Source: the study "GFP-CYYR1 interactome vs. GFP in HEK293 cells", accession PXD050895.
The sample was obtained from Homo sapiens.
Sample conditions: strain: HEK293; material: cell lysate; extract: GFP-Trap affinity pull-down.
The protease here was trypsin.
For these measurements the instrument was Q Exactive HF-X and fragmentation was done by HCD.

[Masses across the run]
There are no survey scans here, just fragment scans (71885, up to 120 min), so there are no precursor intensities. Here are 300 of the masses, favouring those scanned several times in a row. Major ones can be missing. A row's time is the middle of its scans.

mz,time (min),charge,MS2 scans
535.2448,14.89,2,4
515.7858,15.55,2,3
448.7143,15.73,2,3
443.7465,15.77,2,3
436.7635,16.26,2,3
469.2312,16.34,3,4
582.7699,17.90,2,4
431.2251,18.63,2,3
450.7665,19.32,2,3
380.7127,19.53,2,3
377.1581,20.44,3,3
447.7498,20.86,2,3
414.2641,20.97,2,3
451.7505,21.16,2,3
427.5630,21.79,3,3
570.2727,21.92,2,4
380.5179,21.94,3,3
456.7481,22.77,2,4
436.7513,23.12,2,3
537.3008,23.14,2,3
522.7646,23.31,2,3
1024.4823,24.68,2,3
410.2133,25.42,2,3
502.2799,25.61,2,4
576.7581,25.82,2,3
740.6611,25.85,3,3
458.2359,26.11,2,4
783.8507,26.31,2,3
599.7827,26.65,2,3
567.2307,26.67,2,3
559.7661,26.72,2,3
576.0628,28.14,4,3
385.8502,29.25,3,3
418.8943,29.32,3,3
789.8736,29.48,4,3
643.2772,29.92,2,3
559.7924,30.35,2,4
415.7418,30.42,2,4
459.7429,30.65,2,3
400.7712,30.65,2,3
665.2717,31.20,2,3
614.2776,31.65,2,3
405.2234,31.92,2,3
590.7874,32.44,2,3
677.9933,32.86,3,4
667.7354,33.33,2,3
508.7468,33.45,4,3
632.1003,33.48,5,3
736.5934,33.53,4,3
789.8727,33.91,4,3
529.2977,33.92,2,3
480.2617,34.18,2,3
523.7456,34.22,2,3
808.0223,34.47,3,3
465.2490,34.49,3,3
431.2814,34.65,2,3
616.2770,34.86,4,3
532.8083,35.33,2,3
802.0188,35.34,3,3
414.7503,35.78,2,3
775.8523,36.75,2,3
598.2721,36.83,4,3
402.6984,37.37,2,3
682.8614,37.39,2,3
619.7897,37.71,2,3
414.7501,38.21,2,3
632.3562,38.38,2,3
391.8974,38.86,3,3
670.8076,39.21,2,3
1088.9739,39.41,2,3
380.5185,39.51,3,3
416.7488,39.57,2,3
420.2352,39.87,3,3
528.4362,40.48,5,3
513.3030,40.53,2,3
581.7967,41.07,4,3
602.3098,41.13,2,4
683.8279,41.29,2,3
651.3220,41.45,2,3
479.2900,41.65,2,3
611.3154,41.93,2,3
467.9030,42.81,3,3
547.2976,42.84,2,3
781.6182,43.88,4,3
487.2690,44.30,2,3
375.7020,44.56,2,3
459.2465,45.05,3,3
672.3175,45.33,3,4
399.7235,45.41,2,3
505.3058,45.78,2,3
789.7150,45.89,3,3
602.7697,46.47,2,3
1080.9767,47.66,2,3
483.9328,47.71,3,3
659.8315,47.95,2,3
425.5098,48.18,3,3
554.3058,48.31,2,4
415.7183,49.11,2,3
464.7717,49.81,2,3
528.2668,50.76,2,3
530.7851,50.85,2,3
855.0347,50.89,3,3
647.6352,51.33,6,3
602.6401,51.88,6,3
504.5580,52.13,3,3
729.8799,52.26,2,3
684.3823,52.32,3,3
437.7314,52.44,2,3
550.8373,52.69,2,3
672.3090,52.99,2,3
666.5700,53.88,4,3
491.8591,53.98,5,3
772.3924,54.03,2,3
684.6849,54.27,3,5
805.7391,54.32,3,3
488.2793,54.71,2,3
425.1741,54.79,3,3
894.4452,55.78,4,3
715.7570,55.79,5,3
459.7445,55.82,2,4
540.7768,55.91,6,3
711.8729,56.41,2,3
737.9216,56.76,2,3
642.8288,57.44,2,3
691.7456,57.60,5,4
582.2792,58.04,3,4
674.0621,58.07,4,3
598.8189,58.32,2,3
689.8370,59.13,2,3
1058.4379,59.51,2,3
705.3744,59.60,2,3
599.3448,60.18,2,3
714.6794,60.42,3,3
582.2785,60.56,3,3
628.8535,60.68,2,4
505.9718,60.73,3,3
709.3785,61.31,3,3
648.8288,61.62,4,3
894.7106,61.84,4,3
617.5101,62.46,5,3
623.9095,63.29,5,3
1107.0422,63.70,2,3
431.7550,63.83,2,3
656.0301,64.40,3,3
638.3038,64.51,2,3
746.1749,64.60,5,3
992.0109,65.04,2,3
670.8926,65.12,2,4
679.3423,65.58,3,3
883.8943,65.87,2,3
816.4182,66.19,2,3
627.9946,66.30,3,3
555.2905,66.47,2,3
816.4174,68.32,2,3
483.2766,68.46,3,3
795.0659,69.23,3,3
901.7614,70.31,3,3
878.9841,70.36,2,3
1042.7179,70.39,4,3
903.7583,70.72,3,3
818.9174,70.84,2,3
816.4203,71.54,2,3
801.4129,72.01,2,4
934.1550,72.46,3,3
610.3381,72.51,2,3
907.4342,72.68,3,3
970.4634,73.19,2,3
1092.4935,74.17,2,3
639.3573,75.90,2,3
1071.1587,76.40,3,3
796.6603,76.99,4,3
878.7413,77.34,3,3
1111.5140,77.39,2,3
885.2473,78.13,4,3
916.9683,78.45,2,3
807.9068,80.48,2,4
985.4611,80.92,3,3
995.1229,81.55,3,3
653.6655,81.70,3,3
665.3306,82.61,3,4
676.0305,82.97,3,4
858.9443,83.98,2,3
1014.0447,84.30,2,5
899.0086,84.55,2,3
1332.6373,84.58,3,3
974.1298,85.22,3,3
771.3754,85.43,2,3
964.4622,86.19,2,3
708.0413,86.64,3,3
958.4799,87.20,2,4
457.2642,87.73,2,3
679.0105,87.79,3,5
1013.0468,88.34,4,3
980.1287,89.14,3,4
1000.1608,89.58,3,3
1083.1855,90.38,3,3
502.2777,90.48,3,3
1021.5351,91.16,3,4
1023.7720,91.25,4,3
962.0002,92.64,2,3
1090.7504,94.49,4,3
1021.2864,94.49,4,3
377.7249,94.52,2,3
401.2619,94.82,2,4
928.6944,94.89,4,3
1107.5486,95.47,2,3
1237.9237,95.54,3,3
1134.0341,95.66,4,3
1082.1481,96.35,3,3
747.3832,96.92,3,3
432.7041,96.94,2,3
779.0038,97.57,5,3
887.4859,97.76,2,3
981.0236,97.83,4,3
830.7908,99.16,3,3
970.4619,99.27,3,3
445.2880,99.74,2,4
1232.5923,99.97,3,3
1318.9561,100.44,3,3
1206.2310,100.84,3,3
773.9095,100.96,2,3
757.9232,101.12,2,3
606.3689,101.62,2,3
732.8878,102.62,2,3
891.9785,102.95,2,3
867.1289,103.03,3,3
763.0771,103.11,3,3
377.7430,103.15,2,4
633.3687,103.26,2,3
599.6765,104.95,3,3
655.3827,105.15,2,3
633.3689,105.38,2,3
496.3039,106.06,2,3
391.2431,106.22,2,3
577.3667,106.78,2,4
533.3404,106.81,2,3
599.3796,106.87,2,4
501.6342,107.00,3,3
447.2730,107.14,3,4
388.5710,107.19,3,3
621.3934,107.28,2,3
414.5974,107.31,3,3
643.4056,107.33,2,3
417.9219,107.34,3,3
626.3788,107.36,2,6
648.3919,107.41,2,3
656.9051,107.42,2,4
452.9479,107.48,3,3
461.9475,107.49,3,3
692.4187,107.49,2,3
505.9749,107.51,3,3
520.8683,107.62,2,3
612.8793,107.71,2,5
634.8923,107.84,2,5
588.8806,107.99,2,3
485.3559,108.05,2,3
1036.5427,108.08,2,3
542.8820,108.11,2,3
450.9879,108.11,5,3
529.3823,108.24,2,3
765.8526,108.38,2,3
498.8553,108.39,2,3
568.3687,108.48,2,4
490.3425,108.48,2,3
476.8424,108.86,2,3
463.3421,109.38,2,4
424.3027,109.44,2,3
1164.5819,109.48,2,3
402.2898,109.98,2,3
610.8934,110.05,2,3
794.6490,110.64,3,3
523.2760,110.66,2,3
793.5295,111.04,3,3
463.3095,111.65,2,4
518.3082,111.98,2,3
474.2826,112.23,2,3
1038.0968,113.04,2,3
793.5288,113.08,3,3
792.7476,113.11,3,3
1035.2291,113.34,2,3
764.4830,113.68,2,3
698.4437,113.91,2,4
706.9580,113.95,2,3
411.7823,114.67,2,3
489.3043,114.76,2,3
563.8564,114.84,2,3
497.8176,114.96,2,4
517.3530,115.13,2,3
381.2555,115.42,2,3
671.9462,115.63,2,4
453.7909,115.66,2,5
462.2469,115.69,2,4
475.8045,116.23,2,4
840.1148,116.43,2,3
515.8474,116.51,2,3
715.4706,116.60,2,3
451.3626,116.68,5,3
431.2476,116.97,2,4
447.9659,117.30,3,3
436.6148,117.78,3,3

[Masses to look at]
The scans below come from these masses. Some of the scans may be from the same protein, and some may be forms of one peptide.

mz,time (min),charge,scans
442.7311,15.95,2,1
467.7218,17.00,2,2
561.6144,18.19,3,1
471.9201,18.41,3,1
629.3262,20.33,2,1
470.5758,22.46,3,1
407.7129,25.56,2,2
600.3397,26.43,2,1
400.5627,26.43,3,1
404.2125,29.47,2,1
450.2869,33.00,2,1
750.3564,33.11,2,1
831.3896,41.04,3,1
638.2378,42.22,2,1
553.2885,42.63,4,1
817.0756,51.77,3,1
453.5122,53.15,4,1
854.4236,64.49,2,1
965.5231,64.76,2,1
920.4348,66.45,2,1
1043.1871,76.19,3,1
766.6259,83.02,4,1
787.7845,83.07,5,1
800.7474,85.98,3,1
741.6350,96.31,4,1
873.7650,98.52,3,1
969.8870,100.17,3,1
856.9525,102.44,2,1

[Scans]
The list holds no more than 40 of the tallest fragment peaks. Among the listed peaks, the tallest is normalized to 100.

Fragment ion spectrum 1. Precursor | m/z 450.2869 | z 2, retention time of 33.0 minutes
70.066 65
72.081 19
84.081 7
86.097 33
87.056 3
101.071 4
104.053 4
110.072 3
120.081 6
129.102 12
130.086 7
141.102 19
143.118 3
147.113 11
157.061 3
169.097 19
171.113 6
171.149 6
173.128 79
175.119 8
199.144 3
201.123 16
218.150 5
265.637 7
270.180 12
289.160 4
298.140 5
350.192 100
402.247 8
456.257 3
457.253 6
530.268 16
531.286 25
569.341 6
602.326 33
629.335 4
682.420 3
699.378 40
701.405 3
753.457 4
Fragment annotation:
* 147.113 = y1+
* 218.150 = y2+
* 456.257 = b4+
* 569.341 = b5+
* 682.420 = b6+
* 753.457 = b7+
* 129.102 = y1-H2O+
* 130.086 = y1-NH3+
* 201.123 = y2-NH3+
* 84.081 = immonium K-NH3
* 86.097 = immonium L/I
Match: RGLEILAK - highly likely
Source protein: NEDD8 ultimate buster 1 (NUB1, Q9Y5A7)

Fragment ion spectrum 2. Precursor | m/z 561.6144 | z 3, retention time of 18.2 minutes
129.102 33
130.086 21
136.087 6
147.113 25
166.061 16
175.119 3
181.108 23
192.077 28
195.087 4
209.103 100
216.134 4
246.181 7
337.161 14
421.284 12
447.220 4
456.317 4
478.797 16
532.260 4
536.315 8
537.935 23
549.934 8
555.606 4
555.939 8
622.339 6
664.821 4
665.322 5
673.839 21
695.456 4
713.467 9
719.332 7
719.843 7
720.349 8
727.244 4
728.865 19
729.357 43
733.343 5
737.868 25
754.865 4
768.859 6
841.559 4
Fragment annotation:
* 147.113 = y1+
* 246.181 = y2+
* 456.317 = y4+
* 713.467 = y6+
* 841.559 = y7+
* 421.284 = y7++
* 478.797 = y8++
* 536.315 = y9++
* 622.339 = y11++
* 673.839 = y12++
* 737.868 = y13++
* 537.935 = y14+++
* 209.103 = b2+
* 337.161 = b3+
* 727.244 = b7+
* 719.332 = b13++
* 768.859 = b14++
* 129.102 = y1-H2O+
* 130.086 = y1-NH3+
* 695.456 = y6-H2O+
* 665.322 = y12-NH3++
* 728.865 = y13-H2O++
* 729.357 = y13-NH3++
* 181.108 = a2+
* 555.606 = prec-H2O+++
* 555.939 = prec-NH3+++
Match: AHQCGDDDKTRPLVK - almost certain
Source protein: Telomerase RNA component interacting RNase (TRIR, Q9BQ61)

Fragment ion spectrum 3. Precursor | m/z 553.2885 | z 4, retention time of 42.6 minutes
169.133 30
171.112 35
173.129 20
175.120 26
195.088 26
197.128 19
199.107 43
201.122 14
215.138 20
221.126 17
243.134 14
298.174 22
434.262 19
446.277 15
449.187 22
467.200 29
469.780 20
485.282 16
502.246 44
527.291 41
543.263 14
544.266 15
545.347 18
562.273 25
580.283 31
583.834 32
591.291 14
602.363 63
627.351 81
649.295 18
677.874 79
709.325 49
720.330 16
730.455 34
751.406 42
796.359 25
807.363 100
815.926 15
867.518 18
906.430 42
Fragment annotation:
* 175.120 = y1+
* 446.277 = y4+
* 545.347 = y5+
* 602.363 = y6+
* 730.455 = y7+
* 867.518 = y8+
* 434.262 = y8++
* 469.780 = y9++
* 527.291 = y10++
* 583.834 = y11++
* 627.351 = y12++
* 677.874 = y13++
* 751.406 = y14++
* 815.926 = y15++
* 195.088 = b2+
* 467.200 = b5+
* 580.283 = b6+
* 709.325 = b7+
* 449.187 = b5-H2O+
* 562.273 = b6-H2O+
* 171.112 = int(VA)
* 173.129 = int(SL-CO)
* 197.128 = int(TI-H2O)
* 201.122 = int(SL)
* 215.138 = int(TI)
* 243.134 = int(IE)
Match: GHNGTIEFTSLDAHKGVALSR - almost certain
Source protein: Serine/threonine-protein kinase VRK2 (VRK2, Q86Y07)

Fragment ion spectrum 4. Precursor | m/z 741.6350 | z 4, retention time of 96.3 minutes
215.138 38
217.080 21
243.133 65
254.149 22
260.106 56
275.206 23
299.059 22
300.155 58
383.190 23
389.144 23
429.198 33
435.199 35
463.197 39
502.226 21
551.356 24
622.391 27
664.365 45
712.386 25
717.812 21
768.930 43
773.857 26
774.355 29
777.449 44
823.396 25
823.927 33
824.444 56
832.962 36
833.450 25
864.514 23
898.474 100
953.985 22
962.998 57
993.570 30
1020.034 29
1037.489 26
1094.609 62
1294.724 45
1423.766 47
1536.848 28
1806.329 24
Fragment annotation:
* 664.365 = y5+
* 777.449 = y6+
* 217.080 = b2+
* 1037.489 = b17++
Match: SENERLQEELNKNLFDNLIEFLQK - about even
Source protein: Origin recognition complex subunit 3 (ORC3, Q9UBD5), if the peptide is right
Apparently also in the isolation window: ADLEMQIESLTEELAYLKK [z=3] - y2+ 275.206, b3+ 300.155, b4+ 429.198, y4+ 551.356, y5+ 622.391, y7+ 864.514, y9+ 1094.609, y11+ 1294.724, y12+ 1423.766, y13+ 1536.848

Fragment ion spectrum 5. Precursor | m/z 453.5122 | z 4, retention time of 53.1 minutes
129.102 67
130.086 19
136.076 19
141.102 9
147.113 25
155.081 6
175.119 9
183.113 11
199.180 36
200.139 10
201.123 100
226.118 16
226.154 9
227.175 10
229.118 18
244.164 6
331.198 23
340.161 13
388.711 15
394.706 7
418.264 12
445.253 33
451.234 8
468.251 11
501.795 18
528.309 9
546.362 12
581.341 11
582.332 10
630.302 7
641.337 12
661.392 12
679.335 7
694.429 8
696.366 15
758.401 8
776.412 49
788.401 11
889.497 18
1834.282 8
Fragment annotation:
* 147.113 = y1+
* 418.264 = y4+
* 546.362 = y5+
* 661.392 = y6+
* 331.198 = y6++
* 776.412 = y7+
* 388.711 = y7++
* 889.497 = y8+
* 445.253 = y8++
* 501.795 = y9++
* 528.309 = y14+++
* 229.118 = b2+
* 696.366 = b6+
* 129.102 = y1-H2O+
* 130.086 = y1-NH3+
* 758.401 = y7-H2O+
* 679.335 = b6-NH3+
* 201.123 = a2+
* 199.180 = int(LL-CO)
* 226.118 = int(PQ)
* 226.154 = int(KP)
* 227.175 = int(LL)
* 340.161 = int(PQN)
Match: DLKPQNLLIDDKGTIK - almost certain
Source protein: Cyclin-dependent kinase 1 (CDK1, P06493)

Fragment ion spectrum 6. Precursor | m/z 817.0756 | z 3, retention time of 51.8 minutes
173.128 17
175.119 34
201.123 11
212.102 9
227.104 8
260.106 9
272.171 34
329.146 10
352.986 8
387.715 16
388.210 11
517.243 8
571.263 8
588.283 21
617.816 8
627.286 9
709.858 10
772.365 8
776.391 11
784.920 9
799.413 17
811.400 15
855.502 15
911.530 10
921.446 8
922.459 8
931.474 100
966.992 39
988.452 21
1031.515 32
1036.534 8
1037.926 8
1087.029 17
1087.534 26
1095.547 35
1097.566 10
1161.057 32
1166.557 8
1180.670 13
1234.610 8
Fragment annotation:
* 175.119 = y1+
* 387.715 = y6++
* 931.474 = y17++
* 966.992 = y18++
* 1031.515 = y19++
* 1095.547 = y20++
* 1161.057 = y21++
* 517.243 = b4+
* 588.283 = b5+
* 922.459 = y17-H2O++
* 1087.029 = y20-NH3++
* 571.263 = b5-NH3+
* 811.400 = prec-NH3+++
* 173.128 = int(TV-CO)
* 201.123 = int(TV)
* 227.104 = int(PE)
* 260.106 = int(MQ)
* 329.146 = int(QEA)
* 1087.534 = y20-NH3++ isotope
Match: KMQEAPESATVIFAGDTNLRDR - highly likely
Source protein: Tyrosyl-DNA phosphodiesterase 2 (TDP2, O95551)

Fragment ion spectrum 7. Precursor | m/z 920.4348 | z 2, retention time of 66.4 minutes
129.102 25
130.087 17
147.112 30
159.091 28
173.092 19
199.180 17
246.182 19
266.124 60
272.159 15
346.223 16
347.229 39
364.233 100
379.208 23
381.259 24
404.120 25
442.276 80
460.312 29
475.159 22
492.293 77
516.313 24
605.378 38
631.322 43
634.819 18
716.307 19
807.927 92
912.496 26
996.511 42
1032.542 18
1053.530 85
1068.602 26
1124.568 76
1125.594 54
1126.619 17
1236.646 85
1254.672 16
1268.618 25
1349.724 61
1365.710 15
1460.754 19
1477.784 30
Fragment annotation:
* 442.276 = y4+
* 996.511 = y10+
* 1053.530 = y11+
* 1124.568 = y12+
* 1365.710 = y14+
* 404.120 = b5+
* 475.159 = b6+
* 716.307 = b8+
Match: DCGGAAQLAGPAAEADPLGR - highly likely
Source protein: E3 ubiquitin-protein ligase RNF114 (RNF114, Q9Y508)
Apparently also in the isolation window: TAVWEEGPGGELVIQQK [z=2] - y1+ 147.112, b2+ 173.092, b3+ 272.159, y4+ 516.313, y10+ 1068.602, y12+ 1254.672

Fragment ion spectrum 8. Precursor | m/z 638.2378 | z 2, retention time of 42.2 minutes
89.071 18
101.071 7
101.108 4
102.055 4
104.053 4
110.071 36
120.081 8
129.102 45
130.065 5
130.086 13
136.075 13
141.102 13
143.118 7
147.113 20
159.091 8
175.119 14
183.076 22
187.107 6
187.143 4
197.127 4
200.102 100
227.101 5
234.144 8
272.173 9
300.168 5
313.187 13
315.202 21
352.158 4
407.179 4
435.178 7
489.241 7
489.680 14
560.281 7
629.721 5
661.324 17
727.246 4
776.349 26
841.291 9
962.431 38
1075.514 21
Fragment annotation: nothing assigned
Match: unknown

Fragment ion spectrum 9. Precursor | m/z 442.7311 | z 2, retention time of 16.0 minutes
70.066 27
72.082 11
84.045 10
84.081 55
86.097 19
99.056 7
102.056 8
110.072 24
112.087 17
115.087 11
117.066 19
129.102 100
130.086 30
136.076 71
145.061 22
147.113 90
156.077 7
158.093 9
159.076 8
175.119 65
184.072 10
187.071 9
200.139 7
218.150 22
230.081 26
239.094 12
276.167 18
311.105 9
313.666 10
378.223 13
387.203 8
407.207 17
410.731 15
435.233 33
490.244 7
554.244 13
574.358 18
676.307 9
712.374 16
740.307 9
Fragment annotation:
* 147.113 = y1+
* 574.358 = y5+
* 311.105 = b2+
* 129.102 = y1-H2O+
* 130.086 = y1-NH3+
* 410.731 = prec-CH4SO++
* 72.082 = immonium V
* 84.045 = immonium E-H2O
* 84.081 = immonium K-NH3
* 102.056 = immonium E
* 136.076 = immonium Y
Match: YM[Oxidation]AEVKK - highly likely
Source protein: Telomerase RNA component interacting RNase (TRIR, Q9BQ61)

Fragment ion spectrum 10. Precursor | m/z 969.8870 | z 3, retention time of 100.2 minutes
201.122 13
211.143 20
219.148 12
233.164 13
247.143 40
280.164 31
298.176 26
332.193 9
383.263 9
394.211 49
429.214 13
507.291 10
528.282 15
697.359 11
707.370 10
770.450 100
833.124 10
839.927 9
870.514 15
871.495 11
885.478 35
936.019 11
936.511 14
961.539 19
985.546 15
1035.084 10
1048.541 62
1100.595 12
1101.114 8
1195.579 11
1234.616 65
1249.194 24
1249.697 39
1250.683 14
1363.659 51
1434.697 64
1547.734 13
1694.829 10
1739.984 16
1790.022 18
Fragment annotation:
* 961.539 = y9+
* 1739.984 = y16+
* 870.514 = y16++
* 936.019 = y17++
* 985.546 = y18++
* 1035.084 = y19++
* 1100.595 = y20++
* 1249.194 = y23++
* 201.122 = b2+
* 298.176 = b3+
* 280.164 = b3-H2O+
* 1249.697 = y23++ isotope
Match: LSPLPSLMVVMPLAQIKQPMTLGTITK - highly likely
Source protein: BCAS3 microtubule associated cell migration factor (BCAS3, Q9H6U6)

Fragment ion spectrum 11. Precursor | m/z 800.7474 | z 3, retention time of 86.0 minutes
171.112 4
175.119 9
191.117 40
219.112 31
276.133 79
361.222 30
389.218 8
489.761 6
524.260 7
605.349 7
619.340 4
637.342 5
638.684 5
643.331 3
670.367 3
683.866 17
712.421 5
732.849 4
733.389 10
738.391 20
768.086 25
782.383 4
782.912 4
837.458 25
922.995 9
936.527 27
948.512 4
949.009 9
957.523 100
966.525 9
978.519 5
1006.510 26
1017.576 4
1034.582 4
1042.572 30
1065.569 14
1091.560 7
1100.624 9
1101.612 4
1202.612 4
Fragment annotation:
* 175.119 = y1+
* 524.260 = y3+
* 637.342 = y4+
* 738.391 = y5+
* 837.458 = y6+
* 936.527 = y7+
* 1065.569 = y8+
* 1006.510 = y15++
* 1091.560 = y17++
* 219.112 = b2+
* 276.133 = b3+
* 389.218 = b4+
* 1017.576 = b9+
* 732.849 = b12++
* 782.383 = b13++
* 643.331 = y10-H3PO4++
* 957.523 = y15-H3PO4++
* 1042.572 = y17-H3PO4++
* 1100.624 = b10-H3PO4+
* 619.340 = b11-H3PO4++
* 683.866 = b12-H3PO4++
* 191.117 = a2+
* 361.222 = a4+
* 768.086 = prec-H3PO4+++
* 171.112 = int(GI)
Match: AFGIPIRVYT[Phospho]HEVVTLWYR - almost certain
Source protein: Cyclin-dependent kinase 1 (CDK1, P06493)

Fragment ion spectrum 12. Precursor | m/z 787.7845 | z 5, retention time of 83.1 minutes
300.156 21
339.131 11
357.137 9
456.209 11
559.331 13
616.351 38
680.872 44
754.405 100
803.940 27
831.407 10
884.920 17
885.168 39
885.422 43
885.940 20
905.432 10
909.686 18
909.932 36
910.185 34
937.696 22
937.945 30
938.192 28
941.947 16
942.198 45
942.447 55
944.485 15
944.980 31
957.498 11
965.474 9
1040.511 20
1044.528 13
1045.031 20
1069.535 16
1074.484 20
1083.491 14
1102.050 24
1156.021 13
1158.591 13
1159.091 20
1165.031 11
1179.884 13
Fragment annotation:
* 559.331 = y10++
* 616.351 = y11++
* 680.872 = y12++
* 754.405 = y13++
* 803.940 = y14++
* 957.498 = y17++
* 1044.528 = y19++
* 1102.050 = y20++
* 1158.591 = y21++
* 300.156 = b3+
* 1083.491 = b20++
* 1165.031 = b21++
* 1074.484 = b20-H2O++
* 1156.021 = b21-H2O++
* 1045.031 = y19++ isotope
* 1159.091 = y21++ isotope
Match: GLEVTDDSPKYNYHLDSSGSYVFENTVATVMALRR - highly likely
Source protein: Alanine--tRNA ligase, cytoplasmic (AARS1, P49588)

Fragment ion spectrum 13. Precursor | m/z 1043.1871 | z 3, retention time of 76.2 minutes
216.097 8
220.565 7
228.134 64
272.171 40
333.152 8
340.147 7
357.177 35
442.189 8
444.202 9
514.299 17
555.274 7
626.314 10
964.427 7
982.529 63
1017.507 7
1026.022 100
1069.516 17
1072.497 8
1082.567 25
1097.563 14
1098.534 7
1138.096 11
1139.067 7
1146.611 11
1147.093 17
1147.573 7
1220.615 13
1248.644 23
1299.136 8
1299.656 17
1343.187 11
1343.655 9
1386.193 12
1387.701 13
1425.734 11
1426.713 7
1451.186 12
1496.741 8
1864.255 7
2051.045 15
Fragment annotation:
* 272.171 = y2+
* 514.299 = y4+
* 982.529 = y8+
* 1097.563 = y9+
* 1425.734 = y12+
* 2051.045 = y18+
* 1026.022 = y18++
* 1082.567 = y19++
* 1146.611 = y20++
* 1248.644 = y22++
* 1386.193 = y25++
* 228.134 = b2+
* 357.177 = b3+
* 444.202 = b4+
* 964.427 = b9+
* 1017.507 = y18-NH3++
* 1138.096 = y20-NH3++
* 340.147 = b3-NH3+
* 1299.136 = b24-NH3++
* 216.097 = int(SQ)
* 555.274 = int(PSQEL)
* 626.314 = int(PSQELA)
Match: NLESSTGFQIPSQELASQIDPQKDIEPR - highly likely
Source protein: Zinc finger protein 281 (ZNF281, Q9Y2X9)

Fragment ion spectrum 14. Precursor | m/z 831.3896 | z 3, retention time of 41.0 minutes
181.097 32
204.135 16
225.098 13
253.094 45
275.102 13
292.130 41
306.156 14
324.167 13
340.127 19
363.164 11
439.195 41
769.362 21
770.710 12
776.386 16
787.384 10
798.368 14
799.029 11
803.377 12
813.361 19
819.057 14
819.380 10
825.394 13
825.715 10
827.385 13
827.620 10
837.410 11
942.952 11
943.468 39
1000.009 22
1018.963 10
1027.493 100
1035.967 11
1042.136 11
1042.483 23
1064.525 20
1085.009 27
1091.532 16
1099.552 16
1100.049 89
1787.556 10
Fragment annotation:
* 204.135 = y2+
* 1027.493 = y17++
* 1085.009 = y18++
* 798.368 = y20+++
* 324.167 = b3+
* 439.195 = b4+
* 306.156 = b3-H2O+
* 769.362 = b13-H2O++
* 825.394 = prec-H2O+++
* 825.715 = prec-NH3+++
* 340.127 = int(SHD)
Match: VSHDPFAQQRPYENFQNTEGK - about even
Source protein: Receptor-interacting serine/threonine-protein kinase 1 (RIPK1, Q13546), if the peptide is right

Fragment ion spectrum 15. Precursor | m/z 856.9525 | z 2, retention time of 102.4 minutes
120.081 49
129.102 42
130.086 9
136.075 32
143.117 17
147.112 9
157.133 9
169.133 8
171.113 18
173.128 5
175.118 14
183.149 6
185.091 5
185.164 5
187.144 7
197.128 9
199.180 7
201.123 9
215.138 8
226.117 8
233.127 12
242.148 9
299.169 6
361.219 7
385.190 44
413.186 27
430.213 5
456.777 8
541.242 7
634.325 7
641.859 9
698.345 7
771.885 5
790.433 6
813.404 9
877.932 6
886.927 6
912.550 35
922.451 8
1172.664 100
Fragment annotation:
* 175.118 = y1+
* 361.219 = y3+
* 912.550 = y8+
* 456.777 = y8++
* 1172.664 = y10+
* 413.186 = b4+
* 541.242 = b5+
* 641.859 = y11-H2O++
* 385.190 = a4+
* 299.169 = int(GLQ)
* 430.213 = int(MGLQ)
* 136.075 = immonium Y
Match: [Gln->pyro-Glu]-QMGLQPYPEILVVSR - highly likely
Source protein: Receptor-interacting serine/threonine-protein kinase 2 (RIPK2, O43353)

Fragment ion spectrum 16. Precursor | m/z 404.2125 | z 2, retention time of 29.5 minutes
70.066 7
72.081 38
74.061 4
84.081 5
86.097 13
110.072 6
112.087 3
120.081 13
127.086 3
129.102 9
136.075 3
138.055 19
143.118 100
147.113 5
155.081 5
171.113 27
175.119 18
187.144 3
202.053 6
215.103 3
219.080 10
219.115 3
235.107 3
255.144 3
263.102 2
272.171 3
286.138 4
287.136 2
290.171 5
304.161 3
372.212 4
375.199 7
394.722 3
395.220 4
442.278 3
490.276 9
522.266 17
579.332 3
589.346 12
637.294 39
Fragment annotation:
* 175.119 = y1+
* 272.171 = y2+
* 490.276 = y4+
* 589.346 = y5+
* 219.080 = b2+
* 255.144 = y2-NH3+
* 155.081 = b2-CH4SO+
* 372.212 = prec-CH4SO++
* 70.066 = immonium P
* 72.081 = immonium V
* 112.087 = immonium R-NH3
* 120.081 = immonium F
Match: AM[Oxidation]VFAPR - almost certain
Source protein: Calmodulin-lysine N-methyltransferase (CAMKMT, Q7Z624)
Apparently also in the isolation window: AVDFAER [z=2] - b2+ 171.113, b3+ 286.138, y2+ 304.161, y3+ 375.199, y4+ 522.266, y5+ 637.294

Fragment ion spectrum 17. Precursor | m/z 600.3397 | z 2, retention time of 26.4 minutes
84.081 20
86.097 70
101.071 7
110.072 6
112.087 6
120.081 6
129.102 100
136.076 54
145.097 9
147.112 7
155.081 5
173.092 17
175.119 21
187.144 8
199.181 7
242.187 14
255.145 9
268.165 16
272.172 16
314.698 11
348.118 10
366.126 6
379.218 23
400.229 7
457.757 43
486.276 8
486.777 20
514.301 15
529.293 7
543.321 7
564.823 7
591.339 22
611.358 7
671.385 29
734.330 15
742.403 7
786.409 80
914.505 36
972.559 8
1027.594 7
Fragment annotation:
* 175.119 = y1+
* 272.172 = y2+
* 400.229 = y3+
* 671.385 = y6+
* 786.409 = y7+
* 914.505 = y8+
* 457.757 = y8++
* 1027.594 = y9+
* 514.301 = y9++
* 564.823 = y10++
* 173.092 = b2+
* 529.293 = b5+
* 255.145 = y2-NH3+
* 155.081 = b2-H2O+
* 268.165 = b3-H2O+
* 145.097 = a2+
* 591.339 = prec-H2O++
* 242.187 = int(IK)
* 84.081 = immonium K-NH3
* 86.097 = immonium L/I
* 101.071 = immonium Q
* 112.087 = immonium R-NH3
Match: ATIKDASLQPR - almost certain
Source protein: E3 ubiquitin-protein ligase RNF114 (RNF114, Q9Y508)

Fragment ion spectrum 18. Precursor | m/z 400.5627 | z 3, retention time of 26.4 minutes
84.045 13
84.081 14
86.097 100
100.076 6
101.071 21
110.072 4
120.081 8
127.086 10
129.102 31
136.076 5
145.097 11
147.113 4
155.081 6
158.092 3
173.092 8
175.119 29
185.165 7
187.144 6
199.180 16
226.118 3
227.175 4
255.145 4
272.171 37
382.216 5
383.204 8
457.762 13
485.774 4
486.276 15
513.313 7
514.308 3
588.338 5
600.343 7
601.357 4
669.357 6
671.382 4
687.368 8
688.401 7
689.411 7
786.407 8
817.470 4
The same neutral mass as scan 17, in a different charge state and at about the same time. Recurring here: that scan's b2+, y1+, y2+, y6+, y7+, y8++ and y9++.
Fragment annotation:
* 175.119 = y1+
* 272.171 = y2+
* 513.313 = y4+
* 671.382 = y6+
* 786.407 = y7+
* 457.762 = y8++
* 514.308 = y9++
* 173.092 = b2+
* 600.343 = b6+
* 687.368 = b7+
* 158.092 = y1-NH3+
* 255.145 = y2-NH3+
* 383.204 = y3-NH3+
* 155.081 = b2-H2O+
* 669.357 = b7-H2O+
* 145.097 = a2+
* 226.118 = int(QP)
* 84.045 = immonium Q-NH3
* 84.081 = immonium K-NH3
* 86.097 = immonium L/I
* 101.071 = immonium Q
Match: ATIKDASLQPR - almost certain
Source protein: E3 ubiquitin-protein ligase RNF114 (RNF114, Q9Y508)

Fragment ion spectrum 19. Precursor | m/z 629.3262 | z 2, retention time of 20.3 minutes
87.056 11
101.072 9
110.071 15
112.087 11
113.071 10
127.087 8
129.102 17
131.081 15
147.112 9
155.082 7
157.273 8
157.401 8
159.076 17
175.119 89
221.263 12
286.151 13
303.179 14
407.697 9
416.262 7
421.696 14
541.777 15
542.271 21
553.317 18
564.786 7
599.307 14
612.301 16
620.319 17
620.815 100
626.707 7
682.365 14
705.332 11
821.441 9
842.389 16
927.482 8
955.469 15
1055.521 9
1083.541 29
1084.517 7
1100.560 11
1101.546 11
Fragment annotation:
* 175.119 = y1+
* 303.179 = y2+
* 416.262 = y3+
* 553.317 = y4+
* 682.365 = y5+
* 159.076 = b2+
* 705.332 = b6+
* 842.389 = b7+
* 421.696 = b7++
* 955.469 = b8+
* 1083.541 = b9+
* 542.271 = b9++
* 286.151 = y2-NH3+
* 821.441 = y6-NH3+
* 541.777 = y8-NH3++
* 131.081 = a2+
* 927.482 = a8+
* 620.319 = prec-H2O++
* 620.815 = prec-NH3++
* 87.056 = immonium N
* 101.072 = immonium Q
* 110.071 = immonium H
* 112.087 = immonium R-NH3
Match: SANFREHIQR - almost certain
Source protein: E3 ubiquitin-protein ligase RNF114 (RNF114, Q9Y508)

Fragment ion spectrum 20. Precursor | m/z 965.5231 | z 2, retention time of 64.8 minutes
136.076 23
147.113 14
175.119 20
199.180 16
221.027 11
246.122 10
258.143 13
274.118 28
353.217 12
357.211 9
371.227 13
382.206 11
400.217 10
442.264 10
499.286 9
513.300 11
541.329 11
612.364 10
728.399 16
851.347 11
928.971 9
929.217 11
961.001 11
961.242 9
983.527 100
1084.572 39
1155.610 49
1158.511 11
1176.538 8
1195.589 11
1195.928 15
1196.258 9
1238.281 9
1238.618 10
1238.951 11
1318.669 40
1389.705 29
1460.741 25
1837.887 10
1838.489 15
Fragment annotation:
* 175.119 = y1+
* 728.399 = y7+
* 983.527 = y10+
* 1084.572 = y11+
* 1155.610 = y12+
* 1318.669 = y13+
* 1389.705 = y14+
* 1460.741 = y15+
* 371.227 = b4+
* 541.329 = b6+
* 612.364 = b7+
* 353.217 = b4-H2O+
* 258.143 = int(SAV)
* 136.076 = immonium Y
Match: VLSAVAAYATPASPASLGQR - highly likely
Source protein: DALR anticodon-binding domain-containing protein 3 (DALRD3, Q5D0E6)

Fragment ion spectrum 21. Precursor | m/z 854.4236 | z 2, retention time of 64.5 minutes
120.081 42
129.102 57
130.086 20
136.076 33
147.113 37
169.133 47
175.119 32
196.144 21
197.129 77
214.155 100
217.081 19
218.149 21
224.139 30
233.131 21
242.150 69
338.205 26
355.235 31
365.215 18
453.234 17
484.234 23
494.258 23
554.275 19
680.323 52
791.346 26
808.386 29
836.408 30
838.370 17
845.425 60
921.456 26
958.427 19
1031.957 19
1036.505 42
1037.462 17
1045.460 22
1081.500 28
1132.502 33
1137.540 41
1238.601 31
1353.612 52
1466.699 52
Fragment annotation:
* 147.113 = y1+
* 218.149 = y2+
* 365.215 = y3+
* 494.258 = y4+
* 680.323 = y6+
* 808.386 = y7+
* 921.456 = y8+
* 1036.505 = y9+
* 1137.540 = y10+
* 1238.601 = y11+
* 1353.612 = y12+
* 1466.699 = y13+
* 242.150 = b2+
* 355.235 = b3+
* 129.102 = y1-H2O+
* 130.086 = y1-NH3+
* 791.346 = y7-NH3+
* 224.139 = b2-H2O+
* 338.205 = b3-NH3+
* 453.234 = b4-NH3+
* 554.275 = b5-NH3+
* 214.155 = a2+
* 845.425 = prec-H2O++
* 217.081 = int(DT)
* 120.081 = immonium F
Match: QLLDTTDIQGEEFAK - almost certain
Source protein: Receptor-interacting serine/threonine-protein kinase 2 (RIPK2, O43353)

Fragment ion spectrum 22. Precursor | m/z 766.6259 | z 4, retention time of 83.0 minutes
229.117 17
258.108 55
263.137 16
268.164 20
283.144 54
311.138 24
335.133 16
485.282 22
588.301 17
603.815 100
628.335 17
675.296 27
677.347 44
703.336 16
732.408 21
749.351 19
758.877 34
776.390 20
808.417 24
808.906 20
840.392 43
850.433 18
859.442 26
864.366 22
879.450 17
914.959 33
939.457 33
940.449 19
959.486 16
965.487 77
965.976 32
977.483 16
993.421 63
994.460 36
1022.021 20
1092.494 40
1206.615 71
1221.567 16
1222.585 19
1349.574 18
Fragment annotation:
* 588.301 = y5+
* 703.336 = y6+
* 840.392 = y7+
* 939.457 = y8+
* 1206.615 = y11+
* 603.815 = y11++
* 677.347 = y12++
* 758.877 = y13++
* 808.417 = y14++
* 749.351 = b6+
* 864.366 = b7+
* 993.421 = b8+
* 1092.494 = b9+
* 1349.574 = b11+
* 675.296 = b11++
* 977.483 = y17-H2O++
* 229.117 = int(EV)
* 258.108 = int(QE)
* 263.137 = int(VY)
* 268.164 = int(PAV)
* 283.144 = int(YF-CO)
* 311.138 = int(YF)
Match: NSDRLYDEVQEVVYFPAVVHDNLGER - highly likely
Source protein: Secernin-3 (SCRN3, Q0VDG4)

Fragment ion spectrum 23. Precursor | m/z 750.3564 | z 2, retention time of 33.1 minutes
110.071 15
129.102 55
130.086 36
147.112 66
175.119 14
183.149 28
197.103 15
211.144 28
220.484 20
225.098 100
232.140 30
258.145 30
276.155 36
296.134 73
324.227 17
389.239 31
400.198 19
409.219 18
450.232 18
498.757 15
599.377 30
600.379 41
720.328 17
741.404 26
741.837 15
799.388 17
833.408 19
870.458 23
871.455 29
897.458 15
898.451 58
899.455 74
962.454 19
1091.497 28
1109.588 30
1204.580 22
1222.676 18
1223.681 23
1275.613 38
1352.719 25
Fragment annotation:
* 175.119 = y1+
* 232.140 = y2+
* 720.328 = y7+
* 833.408 = y8+
* 962.454 = y9+
* 1091.497 = y10+
* 1204.580 = y11+
* 1275.613 = y12+
* 225.098 = b2+
* 296.134 = b3+
* 409.219 = b4+
* 197.103 = a2+
* 741.837 = prec-NH3++
* 110.071 = immonium H
Match: SHALEELTSANDGR - almost certain
Source protein: DALR anticodon-binding domain-containing protein 3 (DALRD3, Q5D0E6)

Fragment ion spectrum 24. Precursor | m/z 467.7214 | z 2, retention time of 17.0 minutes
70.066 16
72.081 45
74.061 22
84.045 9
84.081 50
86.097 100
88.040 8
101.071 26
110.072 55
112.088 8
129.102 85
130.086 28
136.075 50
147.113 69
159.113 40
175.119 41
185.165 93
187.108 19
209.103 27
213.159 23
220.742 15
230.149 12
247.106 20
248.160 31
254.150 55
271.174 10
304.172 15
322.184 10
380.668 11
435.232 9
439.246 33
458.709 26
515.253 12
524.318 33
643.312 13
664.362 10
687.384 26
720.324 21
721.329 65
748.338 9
Fragment annotation:
* 175.119 = y1+
* 515.253 = y4+
* 643.312 = y5+
* 101.071 = a1+
* 458.709 = prec-H2O++
* 70.066 = immonium P
* 84.045 = immonium E-H2O
* 112.088 = immonium R-NH3
* 136.075 = immonium Y
Match: QYQENPR - highly likely
Source protein: Serine/threonine-protein kinase VRK2 (VRK2, Q86Y07)

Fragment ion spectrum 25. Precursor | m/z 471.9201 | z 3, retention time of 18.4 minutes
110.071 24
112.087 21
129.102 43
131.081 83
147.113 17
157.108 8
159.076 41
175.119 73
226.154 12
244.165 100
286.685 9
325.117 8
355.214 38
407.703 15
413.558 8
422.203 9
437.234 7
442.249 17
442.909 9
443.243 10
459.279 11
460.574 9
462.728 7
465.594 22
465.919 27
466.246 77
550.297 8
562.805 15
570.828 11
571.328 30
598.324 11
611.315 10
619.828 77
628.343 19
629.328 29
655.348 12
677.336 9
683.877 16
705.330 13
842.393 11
Compared with scan 19, the neutral mass is about 156.10 Da heavier. The peaks in common include scan 19's b2+, b6+, b7+ and y1+. Shifted by that mass: that scan's y2+ to 459.279 (y3+ here).
Fragment annotation:
* 175.119 = y1+
* 459.279 = y3+
* 286.685 = y4++
* 355.214 = y5++
* 628.343 = y9++
* 442.909 = y10+++
* 159.076 = b2+
* 705.330 = b6+
* 842.393 = b7+
* 157.108 = y1-H2O+
* 442.249 = y3-NH3+
* 562.805 = y8-NH3++
* 619.828 = y9-NH3++
* 655.348 = y10-NH3++
* 611.315 = b10-H2O++
* 131.081 = a2+
* 677.336 = a6+
* 465.919 = prec-H2O+++
* 466.246 = prec-NH3+++
* 110.071 = immonium H
* 112.087 = immonium R-NH3
* 443.243 = y10+++ isotope
Match: SANFREHIQRR - almost certain
Source protein: E3 ubiquitin-protein ligase RNF114 (RNF114, Q9Y508)

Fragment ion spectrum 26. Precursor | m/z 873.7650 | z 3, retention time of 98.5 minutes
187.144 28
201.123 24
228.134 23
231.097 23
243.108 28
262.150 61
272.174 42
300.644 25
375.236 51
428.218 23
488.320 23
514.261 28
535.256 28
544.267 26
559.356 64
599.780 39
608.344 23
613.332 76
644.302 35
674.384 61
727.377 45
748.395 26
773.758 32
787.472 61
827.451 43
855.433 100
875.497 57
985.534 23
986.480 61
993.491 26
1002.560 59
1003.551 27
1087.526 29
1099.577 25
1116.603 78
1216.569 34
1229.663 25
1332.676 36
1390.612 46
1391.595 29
Fragment annotation:
* 262.150 = y2+
* 375.236 = y3+
* 488.320 = y4+
* 559.356 = y5+
* 674.384 = y6+
* 787.472 = y7+
* 1002.560 = y9+
* 1116.603 = y10+
* 1229.663 = y11+
* 1332.676 = y12+
* 514.261 = b4+
* 613.332 = b5+
* 727.377 = b6+
* 855.433 = b7+
* 428.218 = b7++
* 986.480 = b8+
* 1087.526 = b9+
* 544.267 = b9++
* 1216.569 = b10+
* 644.302 = b11++
* 1390.612 = b12+
* 985.534 = y9-NH3+
* 1099.577 = y10-NH3+
* 535.256 = b9-H2O++
* 599.780 = b10-H2O++
* 201.123 = int(SL)
* 228.134 = int(LN)
* 231.097 = int(TE)
* 243.108 = int(NQ)
Match: REDIVNQMTEACLNQSLDALLSR - almost certain
Source protein: Receptor-interacting serine/threonine-protein kinase 2 (RIPK2, O43353)

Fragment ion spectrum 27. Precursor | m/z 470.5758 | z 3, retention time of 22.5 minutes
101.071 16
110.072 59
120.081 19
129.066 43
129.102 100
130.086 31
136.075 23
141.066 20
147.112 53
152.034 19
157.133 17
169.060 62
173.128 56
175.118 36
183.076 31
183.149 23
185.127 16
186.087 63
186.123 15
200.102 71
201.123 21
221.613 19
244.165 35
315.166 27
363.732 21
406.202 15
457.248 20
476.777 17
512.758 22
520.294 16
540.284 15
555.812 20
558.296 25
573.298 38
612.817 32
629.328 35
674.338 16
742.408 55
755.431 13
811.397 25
Fragment annotation:
* 147.112 = y1+
* 573.298 = y5+
* 674.338 = y6+
* 811.397 = y7+
* 406.202 = y7++
* 512.758 = y9++
* 612.817 = y11++
* 186.087 = b2+
* 129.102 = y1-H2O+
* 130.086 = y1-NH3+
* 169.060 = b2-NH3+
* 315.166 = int(SIN)
* 101.071 = immonium Q
* 110.072 = immonium H
Match: GQSINVHTPNSQK - almost certain
Source protein: Serine/threonine-protein kinase VRK2 (VRK2, Q86Y07)

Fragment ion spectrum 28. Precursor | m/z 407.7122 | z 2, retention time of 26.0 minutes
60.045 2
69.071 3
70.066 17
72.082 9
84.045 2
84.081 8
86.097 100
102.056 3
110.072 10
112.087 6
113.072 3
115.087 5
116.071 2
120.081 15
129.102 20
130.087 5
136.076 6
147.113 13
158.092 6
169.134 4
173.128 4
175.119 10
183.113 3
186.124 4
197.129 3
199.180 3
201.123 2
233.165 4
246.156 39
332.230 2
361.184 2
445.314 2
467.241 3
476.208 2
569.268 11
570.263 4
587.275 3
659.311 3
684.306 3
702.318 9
Fragment annotation:
* 175.119 = y1+
* 361.184 = y3+
* 587.275 = y5+
* 158.092 = y1-NH3+
* 569.268 = y5-H2O+
* 70.066 = immonium P
* 84.045 = immonium E-H2O
* 102.056 = immonium E
* 112.087 = immonium R-NH3
Match: RAEPQ[Deamidated]GR - about even; AEPRDAR - less likely
More than one sequence is compatible with the scan.
Source protein: Telomerase RNA component interacting RNase (TRIR, Q9BQ61), if the peptide is right

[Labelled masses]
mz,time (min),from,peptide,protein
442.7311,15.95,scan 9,YM[Oxidation]AEVKK,TRIR
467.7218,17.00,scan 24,QYQENPR,VRK2
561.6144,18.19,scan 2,AHQCGDDDKTRPLVK,TRIR
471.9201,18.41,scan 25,SANFREHIQRR,RNF114
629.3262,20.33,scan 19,SANFREHIQR,RNF114
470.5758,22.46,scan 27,GQSINVHTPNSQK,VRK2
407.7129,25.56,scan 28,RAEPQ[Deamidated]GR (only a guess),"TRIR, if the peptide is right"
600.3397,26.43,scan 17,ATIKDASLQPR,RNF114
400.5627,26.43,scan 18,ATIKDASLQPR,RNF114
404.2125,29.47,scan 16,AM[Oxidation]VFAPR,CAMKMT
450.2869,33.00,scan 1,RGLEILAK,NUB1
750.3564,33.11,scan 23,SHALEELTSANDGR,DALRD3
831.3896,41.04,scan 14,VSHDPFAQQRPYENFQNTEGK (uncertain),"RIPK1, if the peptide is right"
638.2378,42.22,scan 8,unknown,-
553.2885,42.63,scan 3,GHNGTIEFTSLDAHKGVALSR,VRK2
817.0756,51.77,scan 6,KMQEAPESATVIFAGDTNLRDR,TDP2
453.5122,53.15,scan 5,DLKPQNLLIDDKGTIK,CDK1
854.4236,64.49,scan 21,QLLDTTDIQGEEFAK,RIPK2
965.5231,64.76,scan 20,VLSAVAAYATPASPASLGQR,DALRD3
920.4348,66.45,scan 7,DCGGAAQLAGPAAEADPLGR,RNF114
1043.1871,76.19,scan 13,NLESSTGFQIPSQELASQIDPQKDIEPR,ZNF281
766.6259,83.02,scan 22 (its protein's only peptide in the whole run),NSDRLYDEVQEVVYFPAVVHDNLGER,SCRN3 (rests on one peptide)
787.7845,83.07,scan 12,GLEVTDDSPKYNYHLDSSGSYVFENTVATVMALRR,AARS1
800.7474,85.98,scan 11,AFGIPIRVYT[Phospho]HEVVTLWYR,CDK1
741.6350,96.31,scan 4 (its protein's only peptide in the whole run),SENERLQEELNKNLFDNLIEFLQK (uncertain),"ORC3, if the peptide is right (rests on one peptide)"
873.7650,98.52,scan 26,REDIVNQMTEACLNQSLDALLSR,RIPK2
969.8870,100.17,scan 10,LSPLPSLMVVMPLAQIKQPMTLGTITK,BCAS3
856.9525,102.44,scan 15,[Gln->pyro-Glu]-QMGLQPYPEILVVSR,RIPK2

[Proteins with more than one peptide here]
- Scans 2 and 9: 2 peptides of Telomerase RNA component interacting RNase (TRIR, Q9BQ61). These scans cover residues 153-159 and 162-176 of its 176 residues. Scan 28 may belong here too.
- Scans 3, 24 and 27: 3 peptides of Serine/threonine-protein kinase VRK2 (VRK2, Q86Y07). These scans cover residues 201-207, 209-229 and 329-341 of its 508 residues.
- Scans 5 and 11: 2 peptides of Cyclin-dependent kinase 1 (CDK1, P06493). These scans cover residues 128-143 and 152-170 of its 297 residues.
- Scans 7, 17, 18, 19 and 25: 4 peptides of E3 ubiquitin-protein ligase RNF114 (RNF114, Q9Y508). These scans cover residues 7-26, 123-133 and 188-198 of its 228 residues.
- Scans 15, 21 and 26: 3 peptides of Receptor-interacting serine/threonine-protein kinase 2 (RIPK2, O43353). These scans cover residues 444-466, 489-503 and 514-528 of its 540 residues.
- Scans 20 and 23: 2 peptides of DALR anticodon-binding domain-containing protein 3 (DALRD3, Q5D0E6). These scans cover residues 98-117 and 193-206 of its 543 residues.